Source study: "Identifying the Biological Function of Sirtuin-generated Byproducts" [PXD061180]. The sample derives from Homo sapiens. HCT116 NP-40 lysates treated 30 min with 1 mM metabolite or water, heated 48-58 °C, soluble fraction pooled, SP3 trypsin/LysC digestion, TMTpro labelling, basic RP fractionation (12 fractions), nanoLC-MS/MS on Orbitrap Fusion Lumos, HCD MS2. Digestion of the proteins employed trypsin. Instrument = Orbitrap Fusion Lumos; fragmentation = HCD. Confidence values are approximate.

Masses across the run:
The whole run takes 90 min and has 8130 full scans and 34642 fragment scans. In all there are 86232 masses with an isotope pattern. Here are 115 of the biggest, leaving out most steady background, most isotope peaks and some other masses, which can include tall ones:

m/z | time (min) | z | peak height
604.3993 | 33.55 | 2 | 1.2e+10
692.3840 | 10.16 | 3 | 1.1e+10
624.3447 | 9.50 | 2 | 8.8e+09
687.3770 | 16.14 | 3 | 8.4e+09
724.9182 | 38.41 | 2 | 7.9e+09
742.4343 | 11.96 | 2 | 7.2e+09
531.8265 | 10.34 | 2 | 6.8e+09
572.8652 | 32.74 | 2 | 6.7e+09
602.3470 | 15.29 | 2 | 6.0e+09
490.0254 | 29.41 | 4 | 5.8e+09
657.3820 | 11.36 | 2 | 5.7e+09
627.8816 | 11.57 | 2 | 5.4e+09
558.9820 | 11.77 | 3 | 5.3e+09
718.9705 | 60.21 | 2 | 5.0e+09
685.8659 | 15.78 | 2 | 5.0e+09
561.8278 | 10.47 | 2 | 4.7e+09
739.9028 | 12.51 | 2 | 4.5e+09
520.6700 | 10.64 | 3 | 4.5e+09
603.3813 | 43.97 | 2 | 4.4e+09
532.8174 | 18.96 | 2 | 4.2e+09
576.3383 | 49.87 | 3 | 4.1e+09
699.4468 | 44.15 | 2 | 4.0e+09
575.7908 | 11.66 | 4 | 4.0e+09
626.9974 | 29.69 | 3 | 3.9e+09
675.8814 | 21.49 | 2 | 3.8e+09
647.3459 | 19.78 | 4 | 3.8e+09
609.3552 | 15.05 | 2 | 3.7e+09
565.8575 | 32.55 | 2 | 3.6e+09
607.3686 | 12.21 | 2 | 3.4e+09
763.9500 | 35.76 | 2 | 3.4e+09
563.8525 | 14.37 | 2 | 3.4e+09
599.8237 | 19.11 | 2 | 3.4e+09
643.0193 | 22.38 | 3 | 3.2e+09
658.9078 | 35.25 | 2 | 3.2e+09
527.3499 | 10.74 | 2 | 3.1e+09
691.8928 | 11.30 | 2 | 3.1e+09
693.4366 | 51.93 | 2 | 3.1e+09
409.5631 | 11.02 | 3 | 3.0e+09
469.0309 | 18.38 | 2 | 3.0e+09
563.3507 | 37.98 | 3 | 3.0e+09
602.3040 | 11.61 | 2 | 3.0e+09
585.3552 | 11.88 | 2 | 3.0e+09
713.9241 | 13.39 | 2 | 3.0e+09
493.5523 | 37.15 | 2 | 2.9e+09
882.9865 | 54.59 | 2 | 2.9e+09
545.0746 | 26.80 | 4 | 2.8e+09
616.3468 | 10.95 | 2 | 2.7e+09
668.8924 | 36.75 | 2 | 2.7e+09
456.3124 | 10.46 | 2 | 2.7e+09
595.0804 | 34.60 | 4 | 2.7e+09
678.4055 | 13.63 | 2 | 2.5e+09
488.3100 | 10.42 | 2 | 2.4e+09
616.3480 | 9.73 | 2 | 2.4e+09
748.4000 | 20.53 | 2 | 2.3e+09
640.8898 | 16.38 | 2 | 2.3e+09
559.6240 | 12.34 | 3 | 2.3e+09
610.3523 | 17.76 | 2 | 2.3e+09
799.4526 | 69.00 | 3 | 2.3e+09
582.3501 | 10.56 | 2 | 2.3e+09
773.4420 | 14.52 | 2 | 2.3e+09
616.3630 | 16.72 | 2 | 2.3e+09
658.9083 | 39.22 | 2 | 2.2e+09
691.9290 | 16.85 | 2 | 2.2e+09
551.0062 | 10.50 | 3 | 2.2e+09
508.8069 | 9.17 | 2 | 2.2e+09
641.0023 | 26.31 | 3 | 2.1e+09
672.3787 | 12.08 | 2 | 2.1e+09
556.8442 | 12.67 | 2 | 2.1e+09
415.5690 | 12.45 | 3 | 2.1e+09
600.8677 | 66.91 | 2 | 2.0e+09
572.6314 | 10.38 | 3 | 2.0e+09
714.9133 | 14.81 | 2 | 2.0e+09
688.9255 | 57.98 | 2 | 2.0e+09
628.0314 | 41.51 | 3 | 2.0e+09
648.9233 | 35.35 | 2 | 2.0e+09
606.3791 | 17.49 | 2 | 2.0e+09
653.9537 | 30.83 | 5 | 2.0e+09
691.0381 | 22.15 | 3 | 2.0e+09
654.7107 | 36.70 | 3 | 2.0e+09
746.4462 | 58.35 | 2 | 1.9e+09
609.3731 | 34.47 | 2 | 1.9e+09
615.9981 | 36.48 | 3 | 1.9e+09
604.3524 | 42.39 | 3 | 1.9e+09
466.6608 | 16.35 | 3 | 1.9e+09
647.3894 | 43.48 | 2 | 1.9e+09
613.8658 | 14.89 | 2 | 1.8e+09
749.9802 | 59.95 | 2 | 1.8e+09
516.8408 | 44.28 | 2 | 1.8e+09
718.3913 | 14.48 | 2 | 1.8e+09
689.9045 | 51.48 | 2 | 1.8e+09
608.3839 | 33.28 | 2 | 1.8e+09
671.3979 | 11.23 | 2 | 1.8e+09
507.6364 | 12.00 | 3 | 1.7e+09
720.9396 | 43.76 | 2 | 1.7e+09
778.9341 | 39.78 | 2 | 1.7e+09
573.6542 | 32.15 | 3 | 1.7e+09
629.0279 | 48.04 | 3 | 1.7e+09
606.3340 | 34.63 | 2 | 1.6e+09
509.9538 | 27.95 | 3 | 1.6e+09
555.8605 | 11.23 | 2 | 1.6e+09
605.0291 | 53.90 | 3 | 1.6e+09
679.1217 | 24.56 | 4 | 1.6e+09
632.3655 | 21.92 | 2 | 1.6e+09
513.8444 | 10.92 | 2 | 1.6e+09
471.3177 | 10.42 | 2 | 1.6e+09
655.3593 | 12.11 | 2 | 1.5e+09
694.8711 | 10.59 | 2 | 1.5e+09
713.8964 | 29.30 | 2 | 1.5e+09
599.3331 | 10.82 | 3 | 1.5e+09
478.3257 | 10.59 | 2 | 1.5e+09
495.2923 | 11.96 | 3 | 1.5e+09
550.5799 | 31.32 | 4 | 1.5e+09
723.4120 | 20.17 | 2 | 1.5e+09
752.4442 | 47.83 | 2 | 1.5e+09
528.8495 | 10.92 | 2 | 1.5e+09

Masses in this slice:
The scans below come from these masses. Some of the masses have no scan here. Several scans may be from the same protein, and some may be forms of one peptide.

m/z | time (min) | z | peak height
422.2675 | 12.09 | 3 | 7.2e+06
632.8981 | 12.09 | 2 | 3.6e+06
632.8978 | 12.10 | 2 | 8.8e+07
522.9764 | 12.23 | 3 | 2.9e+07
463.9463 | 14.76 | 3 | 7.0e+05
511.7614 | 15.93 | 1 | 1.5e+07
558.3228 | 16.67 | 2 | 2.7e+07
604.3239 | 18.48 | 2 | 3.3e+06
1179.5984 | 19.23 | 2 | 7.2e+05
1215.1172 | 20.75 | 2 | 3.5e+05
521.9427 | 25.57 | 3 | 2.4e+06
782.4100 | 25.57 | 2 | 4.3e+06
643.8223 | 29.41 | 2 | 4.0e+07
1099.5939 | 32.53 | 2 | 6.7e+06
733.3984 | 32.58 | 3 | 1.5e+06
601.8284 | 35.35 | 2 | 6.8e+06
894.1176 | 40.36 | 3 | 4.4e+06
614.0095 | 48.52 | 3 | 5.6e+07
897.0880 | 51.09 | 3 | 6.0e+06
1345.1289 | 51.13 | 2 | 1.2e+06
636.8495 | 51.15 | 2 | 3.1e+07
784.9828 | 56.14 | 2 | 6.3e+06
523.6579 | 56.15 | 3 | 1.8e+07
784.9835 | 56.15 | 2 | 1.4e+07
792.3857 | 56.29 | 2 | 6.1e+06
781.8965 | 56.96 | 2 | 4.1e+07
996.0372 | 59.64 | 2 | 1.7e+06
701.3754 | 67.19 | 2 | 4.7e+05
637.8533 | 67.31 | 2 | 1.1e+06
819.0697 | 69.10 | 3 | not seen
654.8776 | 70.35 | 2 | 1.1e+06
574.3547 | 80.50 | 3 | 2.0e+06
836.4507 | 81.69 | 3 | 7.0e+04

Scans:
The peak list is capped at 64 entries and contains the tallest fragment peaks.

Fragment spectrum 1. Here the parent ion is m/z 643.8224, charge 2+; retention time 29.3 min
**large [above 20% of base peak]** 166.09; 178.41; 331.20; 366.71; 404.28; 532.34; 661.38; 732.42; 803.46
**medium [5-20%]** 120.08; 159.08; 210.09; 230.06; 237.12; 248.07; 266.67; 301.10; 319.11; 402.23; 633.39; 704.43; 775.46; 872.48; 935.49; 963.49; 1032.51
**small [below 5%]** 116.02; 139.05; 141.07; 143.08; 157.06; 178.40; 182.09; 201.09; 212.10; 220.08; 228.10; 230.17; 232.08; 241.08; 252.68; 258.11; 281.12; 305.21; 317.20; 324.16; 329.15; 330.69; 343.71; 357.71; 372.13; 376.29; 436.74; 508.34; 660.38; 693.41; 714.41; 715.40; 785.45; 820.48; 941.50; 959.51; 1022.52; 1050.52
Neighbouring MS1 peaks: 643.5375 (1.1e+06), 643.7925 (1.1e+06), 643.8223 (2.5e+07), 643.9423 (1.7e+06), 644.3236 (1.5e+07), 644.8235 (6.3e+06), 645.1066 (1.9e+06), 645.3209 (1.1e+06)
Fragment annotation:
166.09,y1 +F
237.12,y2 +A
324.16,y3 +S
404.28,b1 +(tmtpro)-V
532.34,b2 +Q
661.38,b3 +E
732.42,b4 +A
803.46,b5 +A
963.49,b6 +C(cam)
1050.52,b7 +S
714.41,b4-H2O
715.40,b4-NH3
785.45,b5-H2O
1032.51,b7-H2O
376.29,a1
633.39,a3
704.43,a4
775.46,a5
935.49,a6
1022.52,a7
141.07,int(SA-H2O)
143.08,int(AA)
159.08,int(SA)
201.09,int(EA)
220.08,int(C(cam)S-CO)
230.06,int(C(cam)S-H2O)
232.08,int(AC(cam))
248.07,int(C(cam)S)
258.11,int(QE)
301.10,int(AC(cam)S-H2O)
319.11,int(AC(cam)S)
329.15,int(QEA)
120.08,imm(F)
305.21,tag ion
Assignment: (tmtpro)-VQEAAC(cam)SAF (almost certain)

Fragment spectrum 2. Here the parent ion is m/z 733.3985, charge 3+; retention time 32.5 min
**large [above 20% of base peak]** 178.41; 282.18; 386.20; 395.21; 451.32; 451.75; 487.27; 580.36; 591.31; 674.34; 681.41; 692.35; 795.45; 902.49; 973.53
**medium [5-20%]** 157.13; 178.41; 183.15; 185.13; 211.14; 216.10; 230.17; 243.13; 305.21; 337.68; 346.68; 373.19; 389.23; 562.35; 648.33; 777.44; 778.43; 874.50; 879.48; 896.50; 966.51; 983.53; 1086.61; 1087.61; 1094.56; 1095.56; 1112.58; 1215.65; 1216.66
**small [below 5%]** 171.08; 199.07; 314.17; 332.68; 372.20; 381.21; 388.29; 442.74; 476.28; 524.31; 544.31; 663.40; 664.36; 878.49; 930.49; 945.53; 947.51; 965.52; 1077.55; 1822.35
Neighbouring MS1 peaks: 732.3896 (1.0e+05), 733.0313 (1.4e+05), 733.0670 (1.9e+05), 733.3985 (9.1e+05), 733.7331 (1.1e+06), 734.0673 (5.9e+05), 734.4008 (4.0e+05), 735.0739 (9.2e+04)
Fragment annotation:
451.32,y1 +K(tmtpro)
580.36,y2 +E
681.41,y3 +T
795.45,y4 +N
896.50,y5 +T
983.53,y6 +S
1112.58,y7 +E
476.28,b2 +(tmtpro)-GN
591.31,b3 +D
692.35,b4 +T
902.49,b6 +PL
973.53,b7 +A
1086.61,b8 +L
1215.65,b9 +E
562.35,y2-H2O
663.40,y3-H2O
777.44,y4-H2O
778.43,y4-NH3
389.23,y4-H2O²⁺
878.49,y5-H2O
879.48,y5-NH3
965.52,y6-H2O
966.51,y6-NH3
1094.56,y7-H2O
1095.56,y7-NH3
674.34,b4-H2O
664.36,a4
874.50,a6
945.53,a7
157.13,int(LA-CO)
183.15,int(PL-CO)
185.13,int(LA)
211.14,int(PL)
216.10,int(TN)
243.13,int(LE)
282.18,int(PLA)
314.17,int(ALE)
524.31,int(PLALE)
305.21,tag ion
1087.61,b8 13C
1216.66,b9 13C
Assignment: (tmtpro)-GNDTPLALESTNTEK(tmtpro) (almost certain)

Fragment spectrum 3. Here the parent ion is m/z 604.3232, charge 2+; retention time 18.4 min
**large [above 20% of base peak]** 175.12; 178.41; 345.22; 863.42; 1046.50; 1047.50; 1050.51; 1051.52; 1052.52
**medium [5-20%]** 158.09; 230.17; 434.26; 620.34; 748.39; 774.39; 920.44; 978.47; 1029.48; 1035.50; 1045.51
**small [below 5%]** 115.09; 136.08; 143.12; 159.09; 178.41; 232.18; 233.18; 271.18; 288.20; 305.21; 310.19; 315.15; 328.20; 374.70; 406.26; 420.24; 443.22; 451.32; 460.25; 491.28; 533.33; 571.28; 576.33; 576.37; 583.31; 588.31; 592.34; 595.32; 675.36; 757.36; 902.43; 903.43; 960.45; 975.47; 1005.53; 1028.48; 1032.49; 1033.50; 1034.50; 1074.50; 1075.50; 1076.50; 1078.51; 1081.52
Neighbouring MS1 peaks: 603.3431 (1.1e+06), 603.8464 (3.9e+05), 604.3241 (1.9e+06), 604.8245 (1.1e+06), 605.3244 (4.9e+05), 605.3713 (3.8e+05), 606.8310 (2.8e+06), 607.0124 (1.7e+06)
Fragment annotation:
175.12,y1 +R
288.20,y2 +L
345.22,y3 +G
460.25,y4 +D
588.31,y5 +Q
774.39,y6 +W
434.26,b1 +(tmtpro)-E
620.34,b2 +W
748.39,b3 +Q
863.42,b4 +D
920.44,b5 +G
158.09,y1-NH3
271.18,y2-NH3
328.20,y3-NH3
443.22,y4-NH3
571.28,y5-NH3
757.36,y6-NH3
902.43,b5-H2O
406.26,a1
592.34,a2
595.32,precursor-H2O²⁺
315.15,int(WQ)
159.09,imm(W)
305.21,tag ion
Assignment: (tmtpro)-EWQDGLR (almost certain)

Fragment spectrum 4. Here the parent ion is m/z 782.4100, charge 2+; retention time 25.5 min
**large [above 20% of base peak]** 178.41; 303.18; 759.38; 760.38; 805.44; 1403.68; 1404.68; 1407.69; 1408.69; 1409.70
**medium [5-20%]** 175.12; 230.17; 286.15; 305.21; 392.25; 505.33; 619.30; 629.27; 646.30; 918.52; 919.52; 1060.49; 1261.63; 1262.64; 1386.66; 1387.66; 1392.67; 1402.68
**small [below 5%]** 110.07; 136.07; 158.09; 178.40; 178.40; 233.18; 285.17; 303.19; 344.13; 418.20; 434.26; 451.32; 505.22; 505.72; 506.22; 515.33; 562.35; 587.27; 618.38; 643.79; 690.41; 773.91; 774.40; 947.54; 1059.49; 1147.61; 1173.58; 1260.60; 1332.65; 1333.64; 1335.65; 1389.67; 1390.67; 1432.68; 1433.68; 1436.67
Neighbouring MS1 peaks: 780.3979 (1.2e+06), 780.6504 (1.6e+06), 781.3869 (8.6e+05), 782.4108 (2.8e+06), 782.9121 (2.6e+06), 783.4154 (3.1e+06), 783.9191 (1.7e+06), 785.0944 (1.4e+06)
Fragment annotation:
175.12,y1 +R
303.18,y2 +Q
418.20,y3 +D
646.30,y5 +PM
759.38,y6 +I
1059.49,y9 +GQD
392.25,b1 +(tmtpro)-S
505.33,b2 +L
562.35,b3 +G
690.41,b4 +Q
805.44,b5 +D
918.52,b6 +I
1261.63,b9 +PMD
158.09,y1-NH3
285.17,y2-H2O
286.15,y2-NH3
629.27,y5-NH3
344.13,int(PMD)
305.21,tag ion
919.52,b6 13C
Assignment: (tmtpro)-SLGQDIPMDQR (almost certain)

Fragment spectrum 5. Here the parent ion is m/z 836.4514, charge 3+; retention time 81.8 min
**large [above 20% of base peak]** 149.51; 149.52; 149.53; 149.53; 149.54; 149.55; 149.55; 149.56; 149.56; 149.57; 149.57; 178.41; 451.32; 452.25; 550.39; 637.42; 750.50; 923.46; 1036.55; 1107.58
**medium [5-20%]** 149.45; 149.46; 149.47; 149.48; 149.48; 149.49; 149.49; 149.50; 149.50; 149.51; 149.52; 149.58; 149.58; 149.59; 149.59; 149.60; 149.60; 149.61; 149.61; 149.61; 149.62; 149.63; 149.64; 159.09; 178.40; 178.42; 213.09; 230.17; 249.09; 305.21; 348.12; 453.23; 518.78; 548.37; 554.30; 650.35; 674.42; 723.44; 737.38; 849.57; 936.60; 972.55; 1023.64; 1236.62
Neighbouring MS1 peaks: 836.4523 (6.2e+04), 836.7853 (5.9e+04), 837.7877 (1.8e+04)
Fragment annotation:
451.32,y1 +K(tmtpro)
550.39,y2 +V
637.42,y3 +S
750.50,y4 +I
849.57,y5 +V
936.60,y6 +S
1023.64,y7 +S
452.25,b1 +(tmtpro)-M(ox)
650.35,b3 +PT
737.38,b4 +S
923.46,b5 +W
1036.55,b6 +L
1107.58,b7 +A
1236.62,b8 +E
972.55,b6-CH4SO
348.12,int(AEM(ox))
159.09,imm(W)
305.21,tag ion
Assignment: (tmtpro)-M(ox)PTSWLAEM(ox)TSSVISVK(tmtpro) (almost certain)

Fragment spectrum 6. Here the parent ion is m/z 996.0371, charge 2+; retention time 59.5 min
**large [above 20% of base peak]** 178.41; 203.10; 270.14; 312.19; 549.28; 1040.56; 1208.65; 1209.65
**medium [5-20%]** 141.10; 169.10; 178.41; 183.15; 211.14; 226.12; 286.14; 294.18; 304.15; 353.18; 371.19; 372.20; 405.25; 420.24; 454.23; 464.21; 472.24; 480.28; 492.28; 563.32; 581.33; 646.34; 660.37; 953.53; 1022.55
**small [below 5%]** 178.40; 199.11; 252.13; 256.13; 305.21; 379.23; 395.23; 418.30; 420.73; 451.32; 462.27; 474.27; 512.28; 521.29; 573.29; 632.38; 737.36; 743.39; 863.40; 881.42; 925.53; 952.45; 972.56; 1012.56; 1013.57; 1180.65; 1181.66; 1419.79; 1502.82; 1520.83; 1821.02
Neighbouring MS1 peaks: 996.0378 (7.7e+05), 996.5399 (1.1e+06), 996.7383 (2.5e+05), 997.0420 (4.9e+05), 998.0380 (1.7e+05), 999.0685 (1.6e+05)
Fragment annotation:
203.10,y2 +PS
304.15,y3 +T
472.24,y5 +PA
573.29,y6 +T
420.24,b1 +(tmtpro)-D
549.28,b2 +E
646.34,b3 +P
743.39,b4 +P
953.53,b6 +PL
1040.56,b7 +S
1208.65,b9 +PA
286.14,y3-H2O
454.23,y5-H2O
1022.55,b7-H2O
521.29,a2
925.53,a6
1012.56,a7
1180.65,a9
252.13,int(TPA-H2O)
256.13,int(SPA)
270.14,int(TPA)
294.18,int(PLT-H2O)
312.19,int(PLT)
353.18,int(SPAP)
371.19,int(TPAT)
379.23,int(PAPL)
395.23,int(PPLS)
405.25,int(PPPL)
480.28,int(PAPLT)
492.28,int(PPPLS)
563.32,int(PPLSPA)
581.33,int(PLTPAT)
305.21,tag ion
1013.57,a7 13C
1181.66,a9 13C
1209.65,b9 13C
Assignment: (tmtpro)-DEPPPLSPAPLTPATPS (almost certain)

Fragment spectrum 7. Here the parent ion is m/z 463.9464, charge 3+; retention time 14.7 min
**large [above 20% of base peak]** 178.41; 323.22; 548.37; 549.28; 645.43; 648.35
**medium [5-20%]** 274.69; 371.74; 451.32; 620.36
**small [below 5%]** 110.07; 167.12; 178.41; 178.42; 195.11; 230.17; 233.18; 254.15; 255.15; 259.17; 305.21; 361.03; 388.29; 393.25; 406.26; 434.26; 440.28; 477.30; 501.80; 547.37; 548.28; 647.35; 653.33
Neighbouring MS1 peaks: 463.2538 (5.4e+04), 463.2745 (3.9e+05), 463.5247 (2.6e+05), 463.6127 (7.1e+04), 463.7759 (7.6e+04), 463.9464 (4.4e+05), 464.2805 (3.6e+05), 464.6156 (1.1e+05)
Fragment annotation:
451.32,y1 +K(tmtpro)
548.37,y2 +P
274.69,y2²⁺
645.43,y3 +P
323.22,y3²⁺
371.74,y4²⁺ +P
434.26,b1 +(tmtpro)-E
549.28,b2 +D
648.35,b3 +V
406.26,a1
620.36,a3
167.12,int(PP-CO)
195.11,int(PP)
305.21,tag ion
Assignment: (tmtpro)-EDVPPPK(tmtpro) (almost certain)

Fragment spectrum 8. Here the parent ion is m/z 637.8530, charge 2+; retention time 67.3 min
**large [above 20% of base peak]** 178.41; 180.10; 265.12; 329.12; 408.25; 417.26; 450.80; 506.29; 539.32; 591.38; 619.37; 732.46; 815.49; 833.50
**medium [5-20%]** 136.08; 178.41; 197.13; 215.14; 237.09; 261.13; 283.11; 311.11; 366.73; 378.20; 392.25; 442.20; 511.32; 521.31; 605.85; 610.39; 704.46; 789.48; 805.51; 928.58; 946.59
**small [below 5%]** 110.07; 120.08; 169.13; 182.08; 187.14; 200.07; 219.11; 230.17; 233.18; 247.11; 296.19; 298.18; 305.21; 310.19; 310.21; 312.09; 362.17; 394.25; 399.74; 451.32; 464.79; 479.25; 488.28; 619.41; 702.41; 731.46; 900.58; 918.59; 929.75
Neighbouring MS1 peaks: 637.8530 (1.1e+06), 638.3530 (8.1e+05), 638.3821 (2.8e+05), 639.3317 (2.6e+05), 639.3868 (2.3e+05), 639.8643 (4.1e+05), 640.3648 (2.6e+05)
Fragment annotation:
182.08,y1 +Y
329.12,y2 +M(ox)
442.20,y3 +L
392.25,b1 +(tmtpro)-S
506.29,b2 +N
619.37,b3 +I
732.46,b4 +L
833.50,b5 +T
946.59,b6 +L
265.12,y2-CH4SO
311.11,y2-H2O
378.20,y3-CH4SO
479.25,y4-CH4SO
488.28,b2-H2O
815.49,b5-H2O
928.58,b6-H2O
591.38,a3
704.46,a4
805.51,a5
918.59,a6
605.85,precursor-CH4SO²⁺
187.14,int(LT-CO)
197.13,int(LT-H2O)
215.14,int(LT)
261.13,int(LM(ox))
362.17,int(TLM(ox))
136.08,imm(Y)
305.21,tag ion
Assignment: (tmtpro)-SNILTLM(ox)Y (almost certain)

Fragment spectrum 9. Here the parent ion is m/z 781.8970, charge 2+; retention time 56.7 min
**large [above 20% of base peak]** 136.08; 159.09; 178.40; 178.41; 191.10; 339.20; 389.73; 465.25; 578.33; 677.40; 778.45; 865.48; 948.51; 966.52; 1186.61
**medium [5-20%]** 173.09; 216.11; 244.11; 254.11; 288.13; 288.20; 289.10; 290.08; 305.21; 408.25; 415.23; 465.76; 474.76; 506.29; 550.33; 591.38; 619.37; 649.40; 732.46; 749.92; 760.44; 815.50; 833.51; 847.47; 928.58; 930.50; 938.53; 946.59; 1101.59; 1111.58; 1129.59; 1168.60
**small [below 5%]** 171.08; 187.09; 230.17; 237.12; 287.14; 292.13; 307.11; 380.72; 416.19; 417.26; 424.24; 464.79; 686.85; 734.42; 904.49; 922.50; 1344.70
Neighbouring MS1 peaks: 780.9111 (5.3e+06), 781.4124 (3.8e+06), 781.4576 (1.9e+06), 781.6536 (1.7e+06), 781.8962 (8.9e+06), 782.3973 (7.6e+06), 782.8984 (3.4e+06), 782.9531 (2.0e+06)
Compared with scan 8, the neutral mass is about 288.09 Da heavier. The peaks in common include scan 8's b2, b3, b4, b5 and b6.
Fragment annotation:
307.11,y2 +QC(cam)
506.29,b2 +(tmtpro)-SN
619.37,b3 +I
732.46,b4 +L
833.51,b5 +T
946.59,b6 +L
289.10,y2-H2O
290.08,y2-NH3
815.50,b5-H2O
928.58,b6-H2O
591.38,a3
136.08,imm(Y)
305.21,tag ion
Assignment: (tmtpro)-SNILTLM(ox)YQC(cam) (highly likely)

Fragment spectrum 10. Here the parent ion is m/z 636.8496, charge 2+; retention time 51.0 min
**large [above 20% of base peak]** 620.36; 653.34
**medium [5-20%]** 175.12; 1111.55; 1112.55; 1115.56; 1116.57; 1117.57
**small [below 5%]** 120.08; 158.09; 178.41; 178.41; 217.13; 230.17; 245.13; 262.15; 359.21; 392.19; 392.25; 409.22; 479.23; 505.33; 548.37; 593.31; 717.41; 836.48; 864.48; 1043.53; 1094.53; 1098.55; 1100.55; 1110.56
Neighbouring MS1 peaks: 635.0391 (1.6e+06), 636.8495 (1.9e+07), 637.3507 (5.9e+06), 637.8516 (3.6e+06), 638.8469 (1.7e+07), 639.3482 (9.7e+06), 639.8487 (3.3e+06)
Fragment annotation:
175.12,y1 +R
262.15,y2 +S
409.22,y3 +F
653.34,y5 +PF
392.25,b1 +(tmtpro)-S
505.33,b2 +L
620.36,b3 +D
717.41,b4 +P
864.48,b5 +F
158.09,y1-NH3
245.13,y2-NH3
392.19,y3-NH3
836.48,a5
479.23,int(PFFS)
120.08,imm(F)
Assignment: (tmtpro)-SLDPFFSR (almost certain)

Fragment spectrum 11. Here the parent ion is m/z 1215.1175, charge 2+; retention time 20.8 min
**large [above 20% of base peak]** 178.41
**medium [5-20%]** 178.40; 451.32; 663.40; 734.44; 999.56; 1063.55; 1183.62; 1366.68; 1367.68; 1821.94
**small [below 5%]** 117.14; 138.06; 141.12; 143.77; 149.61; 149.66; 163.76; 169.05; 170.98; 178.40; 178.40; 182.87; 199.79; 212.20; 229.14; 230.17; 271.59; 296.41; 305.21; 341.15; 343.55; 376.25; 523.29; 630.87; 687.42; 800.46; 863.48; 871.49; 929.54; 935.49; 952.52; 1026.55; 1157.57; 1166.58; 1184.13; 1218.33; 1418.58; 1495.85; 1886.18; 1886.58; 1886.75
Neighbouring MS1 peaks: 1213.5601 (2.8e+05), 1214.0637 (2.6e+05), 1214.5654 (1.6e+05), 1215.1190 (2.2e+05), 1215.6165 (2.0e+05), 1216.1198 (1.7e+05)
Fragment annotation:
451.32,y1 +K(tmtpro)
663.40,y3 +PD
734.44,y4 +A
863.48,y5 +E
1026.55,y6 +Y
1366.68,y9 +PDQ
376.25,b1 +(tmtpro)-A
523.29,b2 +M(ox)
935.49,b6
1063.55,b7 +Q
800.46,b5-CH4SO
871.49,b6-CH4SO
999.56,b7-CH4SO
305.21,tag ion
1367.68,y9 13C
Assignment: (tmtpro)-AM(ox)LNNAQPDQYEAPDK(tmtpro) (almost certain)

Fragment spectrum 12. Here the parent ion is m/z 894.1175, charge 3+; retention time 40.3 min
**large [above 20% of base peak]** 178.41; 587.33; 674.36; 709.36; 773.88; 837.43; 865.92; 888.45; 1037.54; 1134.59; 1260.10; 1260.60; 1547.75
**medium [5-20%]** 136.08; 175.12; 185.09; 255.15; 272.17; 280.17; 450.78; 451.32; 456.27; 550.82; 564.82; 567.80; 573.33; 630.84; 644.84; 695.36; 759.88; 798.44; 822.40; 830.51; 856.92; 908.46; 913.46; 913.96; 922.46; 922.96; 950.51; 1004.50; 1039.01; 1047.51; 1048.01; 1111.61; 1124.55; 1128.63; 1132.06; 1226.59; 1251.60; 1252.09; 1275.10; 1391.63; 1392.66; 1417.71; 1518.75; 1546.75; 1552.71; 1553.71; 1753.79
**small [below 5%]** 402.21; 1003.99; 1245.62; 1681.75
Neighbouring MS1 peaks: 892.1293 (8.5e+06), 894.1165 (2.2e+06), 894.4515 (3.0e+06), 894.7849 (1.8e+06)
Fragment annotation:
175.12,y1 +R
272.17,y2 +P
587.33,y5 +PAF
674.36,y6 +S
837.43,y7 +Y
950.51,y8 +I
1037.54,y9 +S
1134.59,y10 +P
567.80,y10²⁺
1552.71,y13 +C(cam)EE
1681.75,y14 +E
1128.63,b7
564.82,b7²⁺
644.84,b8²⁺ +C(cam)
1417.71,b9 +E
709.36,b9²⁺
1546.75,b10 +E
773.88,b10²⁺
822.40,b11²⁺ +P
865.92,b12²⁺ +S
922.46,b13²⁺ +I
1003.99,b14²⁺ +Y
1047.51,b15²⁺ +S
255.15,y2-NH3
402.21,y3-NH3
1245.62,y11-H2O
573.33,b2-NH3
798.44,b4-NH3
456.27,b5-NH3²⁺
1111.61,b7-NH3
856.92,b12-H2O²⁺
913.46,b13-H2O²⁺
1039.01,b15-NH3²⁺
1518.75,a10
888.45,precursor-NH3³⁺
185.09,int(PS)
136.08,imm(Y)
913.96,b13-H2O²⁺ 13C
922.96,b13²⁺ 13C
1004.50,b14²⁺ 13C
1048.01,b15²⁺ 13C
1547.75,b10 13C
1553.71,y13 13C
Assignment: (tmtpro)-ERPQLAEC(cam)EEPSIYSPAFPR (almost certain)

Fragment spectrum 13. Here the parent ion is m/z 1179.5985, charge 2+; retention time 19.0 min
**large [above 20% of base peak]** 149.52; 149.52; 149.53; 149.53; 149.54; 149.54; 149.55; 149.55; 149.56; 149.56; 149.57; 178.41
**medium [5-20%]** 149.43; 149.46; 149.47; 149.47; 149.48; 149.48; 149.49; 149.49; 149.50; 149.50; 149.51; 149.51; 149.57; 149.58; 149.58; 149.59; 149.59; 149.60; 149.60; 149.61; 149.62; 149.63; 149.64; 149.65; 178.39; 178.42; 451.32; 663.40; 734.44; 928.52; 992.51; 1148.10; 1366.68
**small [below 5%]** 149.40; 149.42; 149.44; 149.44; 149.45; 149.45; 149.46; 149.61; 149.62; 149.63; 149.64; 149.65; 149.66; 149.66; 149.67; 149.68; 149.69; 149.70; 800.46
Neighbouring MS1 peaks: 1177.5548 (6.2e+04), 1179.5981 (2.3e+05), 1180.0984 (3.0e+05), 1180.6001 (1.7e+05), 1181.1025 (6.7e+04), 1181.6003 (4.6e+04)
Fragment annotation:
451.32,y1 +K(tmtpro)
663.40,y3 +PD
734.44,y4 +A
1366.68,y9
992.51,b6
800.46,b5-CH4SO
928.52,b6-CH4SO
Assignment: (tmtpro)-M(ox)LNNAQPDQYEAPDK(tmtpro) (about even)

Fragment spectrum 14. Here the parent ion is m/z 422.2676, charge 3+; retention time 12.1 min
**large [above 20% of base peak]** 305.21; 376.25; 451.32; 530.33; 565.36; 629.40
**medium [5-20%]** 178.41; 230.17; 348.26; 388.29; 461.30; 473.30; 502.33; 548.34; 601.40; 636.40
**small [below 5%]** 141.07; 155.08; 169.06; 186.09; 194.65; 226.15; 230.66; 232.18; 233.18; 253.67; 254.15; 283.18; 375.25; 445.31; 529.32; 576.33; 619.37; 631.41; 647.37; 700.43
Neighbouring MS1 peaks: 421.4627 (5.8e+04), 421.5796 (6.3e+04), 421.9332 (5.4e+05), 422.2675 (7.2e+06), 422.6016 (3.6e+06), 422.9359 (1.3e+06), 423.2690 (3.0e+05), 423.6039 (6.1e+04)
Fragment annotation:
451.32,y1 +K(tmtpro)
565.36,y2 +N
283.18,y2²⁺
636.40,y3 +A
376.25,b1 +(tmtpro)-A
473.30,b2 +P
530.33,b3 +G
629.40,b4 +V
700.43,b5 +A
548.34,y2-NH3
619.37,y3-NH3
348.26,a1
445.31,a2
502.33,a3
601.40,a4
155.08,int(PG)
186.09,int(AN)
254.15,int(PGV)
305.21,tag ion
Assignment: (tmtpro)-APGVANK(tmtpro) (almost certain)

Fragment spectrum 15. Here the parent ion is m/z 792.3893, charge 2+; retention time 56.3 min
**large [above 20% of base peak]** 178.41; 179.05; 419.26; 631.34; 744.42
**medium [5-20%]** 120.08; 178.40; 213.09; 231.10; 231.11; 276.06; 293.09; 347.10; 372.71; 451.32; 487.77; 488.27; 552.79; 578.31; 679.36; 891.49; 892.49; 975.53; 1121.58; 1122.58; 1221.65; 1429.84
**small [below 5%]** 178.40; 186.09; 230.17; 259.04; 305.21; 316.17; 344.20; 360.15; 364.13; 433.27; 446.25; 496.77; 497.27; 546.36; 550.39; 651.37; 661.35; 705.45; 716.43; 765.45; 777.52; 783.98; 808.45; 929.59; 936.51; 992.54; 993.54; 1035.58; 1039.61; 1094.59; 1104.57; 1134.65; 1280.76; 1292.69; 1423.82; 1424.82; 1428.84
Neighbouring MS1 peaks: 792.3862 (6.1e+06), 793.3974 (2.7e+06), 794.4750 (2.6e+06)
Fragment annotation:
179.05,y1 +C(cam)
293.09,y2 +N
364.13,y3 +A
419.26,b1 +(tmtpro)-N
631.34,b3 +PD
744.42,b4 +I
891.49,b5 +F
992.54,b6 +T
1121.58,b7 +E
276.06,y2-NH3
347.10,y3-NH3
716.43,a4
120.08,imm(F)
305.21,tag ion
Assignment: (tmtpro)-NPDIFTEVANC(cam) (almost certain)

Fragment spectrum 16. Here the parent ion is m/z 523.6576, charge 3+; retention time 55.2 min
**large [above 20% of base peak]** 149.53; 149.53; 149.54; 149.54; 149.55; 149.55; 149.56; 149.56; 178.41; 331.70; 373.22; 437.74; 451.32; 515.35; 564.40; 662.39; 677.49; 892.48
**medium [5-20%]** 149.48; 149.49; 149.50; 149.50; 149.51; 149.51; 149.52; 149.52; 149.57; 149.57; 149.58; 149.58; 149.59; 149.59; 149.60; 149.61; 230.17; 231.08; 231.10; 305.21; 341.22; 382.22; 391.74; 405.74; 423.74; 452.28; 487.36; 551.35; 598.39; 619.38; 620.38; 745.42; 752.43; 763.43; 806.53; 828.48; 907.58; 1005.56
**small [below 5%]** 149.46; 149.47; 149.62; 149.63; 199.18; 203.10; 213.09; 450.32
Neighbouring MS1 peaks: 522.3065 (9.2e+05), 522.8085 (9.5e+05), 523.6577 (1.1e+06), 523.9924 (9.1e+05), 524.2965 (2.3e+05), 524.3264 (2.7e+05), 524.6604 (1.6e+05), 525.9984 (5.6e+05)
Fragment annotation:
451.32,y1 +K(tmtpro)
564.40,y2 +L
677.49,y3 +L
806.53,y4 +E
907.58,y5 +T
515.35,b2 +(tmtpro)-PL
662.39,b3 +M(ox)
763.43,b4 +T
892.48,b5 +E
1005.56,b6 +L
598.39,b3-CH4SO
745.42,b4-H2O
828.48,b5-CH4SO
487.36,a2
305.21,tag ion
Assignment: (tmtpro)-PLM(ox)TELLK(tmtpro) (almost certain)

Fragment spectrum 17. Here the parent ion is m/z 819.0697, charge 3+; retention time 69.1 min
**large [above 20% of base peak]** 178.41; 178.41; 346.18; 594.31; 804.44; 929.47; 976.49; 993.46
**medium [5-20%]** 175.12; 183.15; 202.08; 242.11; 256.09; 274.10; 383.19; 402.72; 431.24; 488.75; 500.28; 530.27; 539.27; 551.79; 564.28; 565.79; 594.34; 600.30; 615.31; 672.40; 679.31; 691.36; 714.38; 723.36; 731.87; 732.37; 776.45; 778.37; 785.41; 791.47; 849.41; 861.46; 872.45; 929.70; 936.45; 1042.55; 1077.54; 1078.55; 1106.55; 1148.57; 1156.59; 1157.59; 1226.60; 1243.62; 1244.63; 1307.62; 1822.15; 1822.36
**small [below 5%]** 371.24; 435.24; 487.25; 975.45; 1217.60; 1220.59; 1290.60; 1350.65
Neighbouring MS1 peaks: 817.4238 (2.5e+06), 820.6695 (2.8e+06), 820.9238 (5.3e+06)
Fragment annotation:
175.12,y1 +R
435.24,y3 +LM(ox)
564.28,y4 +E
679.31,y5 +D
778.37,y6 +V
849.41,y7 +A
936.45,y8 +S
993.46,y9 +G
1106.55,y10 +L
1220.59,y11 +N
1307.62,y12 +S
594.31,b3 +(tmtpro)-SSD
691.36,b4 +P
804.44,b5 +L
861.46,b6 +G
976.49,b7 +D
1077.54,b8 +T
1148.57,b9 +A
371.24,y3-CH4SO
500.28,y4-CH4SO
615.31,y5-CH4SO
714.38,y6-CH4SO
785.41,y7-CH4SO
872.45,y8-CH4SO
929.47,y9-CH4SO
975.45,y9-H2O
1042.55,y10-CH4SO
1156.59,y11-CH4SO
1243.62,y12-CH4SO
1290.60,y12-NH3
1217.60,b10-H2O
776.45,a5
256.09,int(GDT-H2O)
274.10,int(GDT)
383.19,int(DPLG)
1078.55,b8 13C
1157.59,y11-CH4SO 13C
1244.63,y12-CH4SO 13C
Assignment: (tmtpro)-SSDPLGDTASNLGSAVDELM(ox)R (almost certain)

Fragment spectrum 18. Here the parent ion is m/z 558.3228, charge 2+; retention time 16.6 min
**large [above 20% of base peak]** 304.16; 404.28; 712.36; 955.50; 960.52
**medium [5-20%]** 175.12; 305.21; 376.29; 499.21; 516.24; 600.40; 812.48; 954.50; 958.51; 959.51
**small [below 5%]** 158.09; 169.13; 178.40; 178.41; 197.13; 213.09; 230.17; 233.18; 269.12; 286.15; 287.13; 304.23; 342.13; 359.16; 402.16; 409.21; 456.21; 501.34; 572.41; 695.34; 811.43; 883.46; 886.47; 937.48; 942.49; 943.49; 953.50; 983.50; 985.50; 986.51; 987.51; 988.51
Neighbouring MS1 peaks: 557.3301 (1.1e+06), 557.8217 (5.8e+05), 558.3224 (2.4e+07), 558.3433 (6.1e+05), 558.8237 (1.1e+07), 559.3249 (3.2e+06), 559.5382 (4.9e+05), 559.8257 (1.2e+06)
Fragment annotation:
175.12,y1 +R
304.16,y2 +E
516.24,y4 +PD
712.36,y6 +PV
404.28,b1 +(tmtpro)-V
501.34,b2 +P
600.40,b3 +V
812.48,b5 +PD
158.09,y1-NH3
286.15,y2-H2O
287.13,y2-NH3
402.16,y3-NH3
499.21,y4-NH3
695.34,y6-NH3
376.29,a1
572.41,a3
169.13,int(PV-CO)
197.13,int(PV)
213.09,int(PD)
342.13,int(PDE)
409.21,int(PVPD)
305.21,tag ion
Assignment: (tmtpro)-VPVPDER (almost certain)

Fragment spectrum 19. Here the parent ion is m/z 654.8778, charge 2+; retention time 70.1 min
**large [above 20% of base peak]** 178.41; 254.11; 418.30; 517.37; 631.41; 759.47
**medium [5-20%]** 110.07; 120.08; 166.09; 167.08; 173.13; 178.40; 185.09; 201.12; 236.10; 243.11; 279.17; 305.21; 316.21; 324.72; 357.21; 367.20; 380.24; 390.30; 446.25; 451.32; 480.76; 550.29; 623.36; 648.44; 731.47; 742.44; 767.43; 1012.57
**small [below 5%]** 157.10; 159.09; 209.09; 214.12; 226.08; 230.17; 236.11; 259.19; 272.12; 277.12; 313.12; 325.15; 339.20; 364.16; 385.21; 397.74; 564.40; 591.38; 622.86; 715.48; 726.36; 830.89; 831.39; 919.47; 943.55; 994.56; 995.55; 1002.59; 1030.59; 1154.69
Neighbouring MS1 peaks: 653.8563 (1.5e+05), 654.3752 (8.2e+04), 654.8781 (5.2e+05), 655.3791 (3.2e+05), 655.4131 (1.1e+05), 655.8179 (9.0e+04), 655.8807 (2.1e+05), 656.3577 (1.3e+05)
Fragment annotation:
166.09,y1 +F
279.17,y2 +L
550.29,y5 +PSS
418.30,b1 +(tmtpro)-I
517.37,b2 +V
631.41,b3 +N
759.47,b4 +Q
943.55,b6 +PS
1030.59,b7 +S
742.44,b4-NH3
1012.57,b7-H2O
390.30,a1
731.47,a4
1002.59,a7
157.10,int(PS-CO)
167.08,int(PS-H2O)
173.13,int(SL-CO)
185.09,int(PS)
201.12,int(SL)
214.12,int(VN)
243.11,int(NQ)
254.11,int(PSS-H2O)
272.12,int(PSS)
385.21,int(PSSL)
120.08,imm(F)
305.21,tag ion
Assignment: (tmtpro)-IVNQPSSLF (almost certain)

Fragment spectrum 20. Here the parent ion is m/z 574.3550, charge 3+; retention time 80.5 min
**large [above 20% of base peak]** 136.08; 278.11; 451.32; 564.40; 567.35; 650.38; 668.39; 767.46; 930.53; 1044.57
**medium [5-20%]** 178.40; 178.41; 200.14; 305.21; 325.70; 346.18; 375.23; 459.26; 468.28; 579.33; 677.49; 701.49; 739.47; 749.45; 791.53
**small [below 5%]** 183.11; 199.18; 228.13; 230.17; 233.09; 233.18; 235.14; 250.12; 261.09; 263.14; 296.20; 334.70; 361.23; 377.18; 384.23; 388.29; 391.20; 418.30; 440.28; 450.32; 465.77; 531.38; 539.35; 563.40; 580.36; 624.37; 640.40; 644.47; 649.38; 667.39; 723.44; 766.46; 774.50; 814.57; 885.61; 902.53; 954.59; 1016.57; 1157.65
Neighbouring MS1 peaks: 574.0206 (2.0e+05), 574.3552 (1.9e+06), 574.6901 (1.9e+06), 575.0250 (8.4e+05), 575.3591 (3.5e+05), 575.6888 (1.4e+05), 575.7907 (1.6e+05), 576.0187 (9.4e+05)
Fragment annotation:
451.32,y1 +K(tmtpro)
564.40,y2 +I
677.49,y3 +L
791.53,y4 +N
954.59,y5 +Y
468.28,b1 +(tmtpro)-Y
567.35,b2 +V
668.39,b3 +T
767.46,b4 +V
930.53,b5 +Y
1044.57,b6 +N
1157.65,b7 +L
774.50,y4-NH3
650.38,b3-H2O
749.45,b4-H2O
440.28,a1
539.35,a2
640.40,a3
739.47,a4
902.53,a5
1016.57,a6
200.14,int(NL-CO)
228.13,int(NL)
235.14,int(VY-CO)
250.12,int(YN-CO)
263.14,int(VY)
278.11,int(YN)
377.18,int(VYN)
391.20,int(YNL)
136.08,imm(Y)
305.21,tag ion
Assignment: (tmtpro)-YVTVYNLIK(tmtpro) (almost certain)

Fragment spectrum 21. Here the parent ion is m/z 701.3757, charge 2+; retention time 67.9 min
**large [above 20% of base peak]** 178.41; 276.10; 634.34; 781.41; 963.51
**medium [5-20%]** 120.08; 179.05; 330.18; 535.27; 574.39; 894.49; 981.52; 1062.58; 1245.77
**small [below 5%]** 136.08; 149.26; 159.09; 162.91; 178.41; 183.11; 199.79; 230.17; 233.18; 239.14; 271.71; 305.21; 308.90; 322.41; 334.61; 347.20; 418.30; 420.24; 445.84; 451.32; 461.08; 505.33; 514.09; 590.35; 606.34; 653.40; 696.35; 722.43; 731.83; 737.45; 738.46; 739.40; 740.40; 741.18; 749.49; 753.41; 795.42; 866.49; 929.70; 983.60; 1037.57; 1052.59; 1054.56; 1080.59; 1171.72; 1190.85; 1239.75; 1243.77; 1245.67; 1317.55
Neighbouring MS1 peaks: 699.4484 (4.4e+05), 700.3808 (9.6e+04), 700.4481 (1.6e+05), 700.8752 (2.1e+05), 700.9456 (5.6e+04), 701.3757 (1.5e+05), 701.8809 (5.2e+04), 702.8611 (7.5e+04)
Fragment annotation: -
Assignment: none found

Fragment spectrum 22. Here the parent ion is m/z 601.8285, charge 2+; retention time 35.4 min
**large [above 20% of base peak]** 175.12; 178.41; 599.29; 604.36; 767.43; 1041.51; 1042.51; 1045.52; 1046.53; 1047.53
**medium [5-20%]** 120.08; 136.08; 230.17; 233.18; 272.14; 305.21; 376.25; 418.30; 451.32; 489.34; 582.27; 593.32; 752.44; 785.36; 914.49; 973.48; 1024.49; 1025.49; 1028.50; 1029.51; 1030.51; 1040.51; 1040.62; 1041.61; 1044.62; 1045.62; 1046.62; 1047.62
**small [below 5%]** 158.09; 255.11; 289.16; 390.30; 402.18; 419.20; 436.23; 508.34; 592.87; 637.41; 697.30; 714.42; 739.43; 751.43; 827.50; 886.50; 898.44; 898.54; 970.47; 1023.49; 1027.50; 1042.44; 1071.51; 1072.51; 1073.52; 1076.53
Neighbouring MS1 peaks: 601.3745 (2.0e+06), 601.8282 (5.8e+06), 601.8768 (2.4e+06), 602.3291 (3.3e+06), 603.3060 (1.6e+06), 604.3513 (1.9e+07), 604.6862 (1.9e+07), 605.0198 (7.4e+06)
Fragment annotation:
175.12,y1 +R
289.16,y2 +N
436.23,y3 +F
599.29,y4 +Y
785.36,y6 +AD
418.30,b1 +(tmtpro)-L
489.34,b2 +A
604.36,b3 +D
767.43,b4 +Y
914.49,b5 +F
158.09,y1-NH3
272.14,y2-NH3
419.20,y3-NH3
582.27,y4-NH3
697.30,y5-NH3
390.30,a1
739.43,a4
886.50,a5
593.32,precursor-NH3²⁺
120.08,imm(F)
136.08,imm(Y)
305.21,tag ion
Assignment: (tmtpro)-LADYFNR (almost certain)

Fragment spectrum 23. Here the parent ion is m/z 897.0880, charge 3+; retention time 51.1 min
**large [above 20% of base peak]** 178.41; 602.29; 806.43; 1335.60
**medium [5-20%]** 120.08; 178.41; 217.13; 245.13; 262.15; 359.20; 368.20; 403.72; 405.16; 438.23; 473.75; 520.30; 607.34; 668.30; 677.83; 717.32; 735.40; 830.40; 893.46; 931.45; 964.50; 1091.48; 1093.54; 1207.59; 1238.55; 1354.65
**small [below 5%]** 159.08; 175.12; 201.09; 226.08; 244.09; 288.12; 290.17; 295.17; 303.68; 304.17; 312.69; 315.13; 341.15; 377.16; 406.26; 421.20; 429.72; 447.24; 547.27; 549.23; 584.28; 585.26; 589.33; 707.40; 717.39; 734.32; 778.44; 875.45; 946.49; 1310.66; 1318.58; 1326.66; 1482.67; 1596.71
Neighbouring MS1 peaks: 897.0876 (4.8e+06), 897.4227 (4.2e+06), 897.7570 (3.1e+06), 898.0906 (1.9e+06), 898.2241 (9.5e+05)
Fragment annotation:
175.12,y1 +R
262.15,y2 +S
602.29,y5 +PNE
717.32,y6 +D
830.40,y7 +I
931.45,y8 +T
1091.48,y9 +C(cam)
1238.55,y10 +F
1335.60,y11 +P
668.30,y11²⁺
1482.67,y12 +F
1596.71,y13 +N
406.26,b1 +(tmtpro)-T
520.30,b2 +N
607.34,b3 +S
735.40,b4 +Q
806.43,b5 +A
893.46,b6 +S
964.50,b7 +A
1093.54,b8 +E
1207.59,b9 +N
1354.65,b10 +F
584.28,y5-H2O
585.26,y5-NH3
1318.58,y11-NH3
589.33,b3-H2O
717.39,b4-H2O
875.45,b6-H2O
946.49,b7-H2O
707.40,a4
778.44,a5
1326.66,a10
159.08,int(AS)
201.09,int(AE)
217.13,int(FP-CO)
226.08,int(EN-H2O)
244.09,int(EN)
245.13,int(FP)
288.12,int(SAE)
315.13,int(AEN)
341.15,int(PNE)
405.16,int(PFC(cam))
734.32,int(PFC(cam)TID)
120.08,imm(F)
Assignment: (tmtpro)-TNSQASAENFPFC(cam)TIDPNESR (almost certain)

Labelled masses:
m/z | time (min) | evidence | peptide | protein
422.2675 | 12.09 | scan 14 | (tmtpro)-APGVANK(tmtpro) | CXADR
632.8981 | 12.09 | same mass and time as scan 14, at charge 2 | (tmtpro)-APGVANK(tmtpro) | CXADR
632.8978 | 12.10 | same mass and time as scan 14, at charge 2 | (tmtpro)-APGVANK(tmtpro) | CXADR
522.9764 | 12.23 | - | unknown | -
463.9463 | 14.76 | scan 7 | (tmtpro)-EDVPPPK(tmtpro) | CXADR
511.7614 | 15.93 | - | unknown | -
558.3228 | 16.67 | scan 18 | (tmtpro)-VPVPDER | OLA1
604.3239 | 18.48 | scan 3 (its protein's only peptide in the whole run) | (tmtpro)-EWQDGLR | CNOT4 (or a close relative) (rests on one peptide)
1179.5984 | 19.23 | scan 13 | (tmtpro)-M(ox)LNNAQPDQYEAPDK(tmtpro) (only a guess) | TNPO1, if the peptide is right
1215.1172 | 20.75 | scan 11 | (tmtpro)-AM(ox)LNNAQPDQYEAPDK(tmtpro) | TNPO1
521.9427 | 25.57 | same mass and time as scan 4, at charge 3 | (tmtpro)-SLGQDIPMDQR | HUWE1
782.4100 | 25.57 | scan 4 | (tmtpro)-SLGQDIPMDQR | HUWE1
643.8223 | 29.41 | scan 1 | (tmtpro)-VQEAAC(cam)SAF | TNPO1 (or a close relative)
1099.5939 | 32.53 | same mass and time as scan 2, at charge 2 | (tmtpro)-GNDTPLALESTNTEK(tmtpro) | HUWE1
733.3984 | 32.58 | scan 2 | (tmtpro)-GNDTPLALESTNTEK(tmtpro) | HUWE1
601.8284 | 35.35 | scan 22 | (tmtpro)-LADYFNR | USP8
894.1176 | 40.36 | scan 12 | (tmtpro)-ERPQLAEC(cam)EEPSIYSPAFPR | PITPNM1
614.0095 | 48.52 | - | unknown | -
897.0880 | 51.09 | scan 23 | (tmtpro)-TNSQASAENFPFC(cam)TIDPNESR | OLA1
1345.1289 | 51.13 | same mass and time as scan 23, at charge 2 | (tmtpro)-TNSQASAENFPFC(cam)TIDPNESR | OLA1
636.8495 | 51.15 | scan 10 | (tmtpro)-SLDPFFSR | HUWE1
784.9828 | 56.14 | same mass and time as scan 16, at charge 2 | (tmtpro)-PLM(ox)TELLK(tmtpro) | TNPO1 (or a close relative)
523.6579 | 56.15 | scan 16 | (tmtpro)-PLM(ox)TELLK(tmtpro) | TNPO1 (or a close relative)
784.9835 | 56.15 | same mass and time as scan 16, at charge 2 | (tmtpro)-PLM(ox)TELLK(tmtpro) | TNPO1 (or a close relative)
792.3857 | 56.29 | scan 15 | (tmtpro)-NPDIFTEVANC(cam) | HUWE1
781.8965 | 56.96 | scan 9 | (tmtpro)-SNILTLM(ox)YQC(cam) | TNPO1
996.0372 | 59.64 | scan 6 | (tmtpro)-DEPPPLSPAPLTPATPS | HUWE1
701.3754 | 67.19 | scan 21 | unknown | -
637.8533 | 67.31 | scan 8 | (tmtpro)-SNILTLM(ox)Y | TNPO1
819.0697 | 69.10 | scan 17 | (tmtpro)-SSDPLGDTASNLGSAVDELM(ox)R | HUWE1
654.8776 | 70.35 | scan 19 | (tmtpro)-IVNQPSSLF | HUWE1
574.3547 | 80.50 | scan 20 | (tmtpro)-YVTVYNLIK(tmtpro) | USP8
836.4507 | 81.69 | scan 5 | (tmtpro)-M(ox)PTSWLAEM(ox)TSSVISVK(tmtpro) | CXADR

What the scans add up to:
- Scans 1, 8, 9, 11 and 16: 5 peptides of Transportin-1 (TNPO1, Q92973). These scans cover residues 488-495, 504-512, 631-646 and 674-683 of its 898 residues. 2 of the peptides could also come from a close relative. Scan 13 may belong here too.
- Scans 2, 4, 6, 10, 15, 17 and 19: 7 peptides of E3 ubiquitin-protein ligase HUWE1 (HUWE1, Q7Z6Z7). These scans cover residues 648-668, 1382-1392, 1719-1733, 1881-1891, 2256-2264 and 3913-3937 of its 4374 residues.
- Scans 5, 7 and 14: 3 peptides of Coxsackievirus and adenovirus receptor (CXADR, P78310). These scans cover residues 125-131, 184-200 and 279-285 of its 365 residues.
- Scans 18 and 23: 2 peptides of Obg-like ATPase 1 (OLA1, Q9NTK5). These scans cover residues 43-70 of its 396 residues.
- Scans 20 and 22: 2 peptides of Ubiquitin carboxyl-terminal hydrolase 8 (USP8, P40818). These scans cover residues 66-74 and 801-807 of its 1118 residues.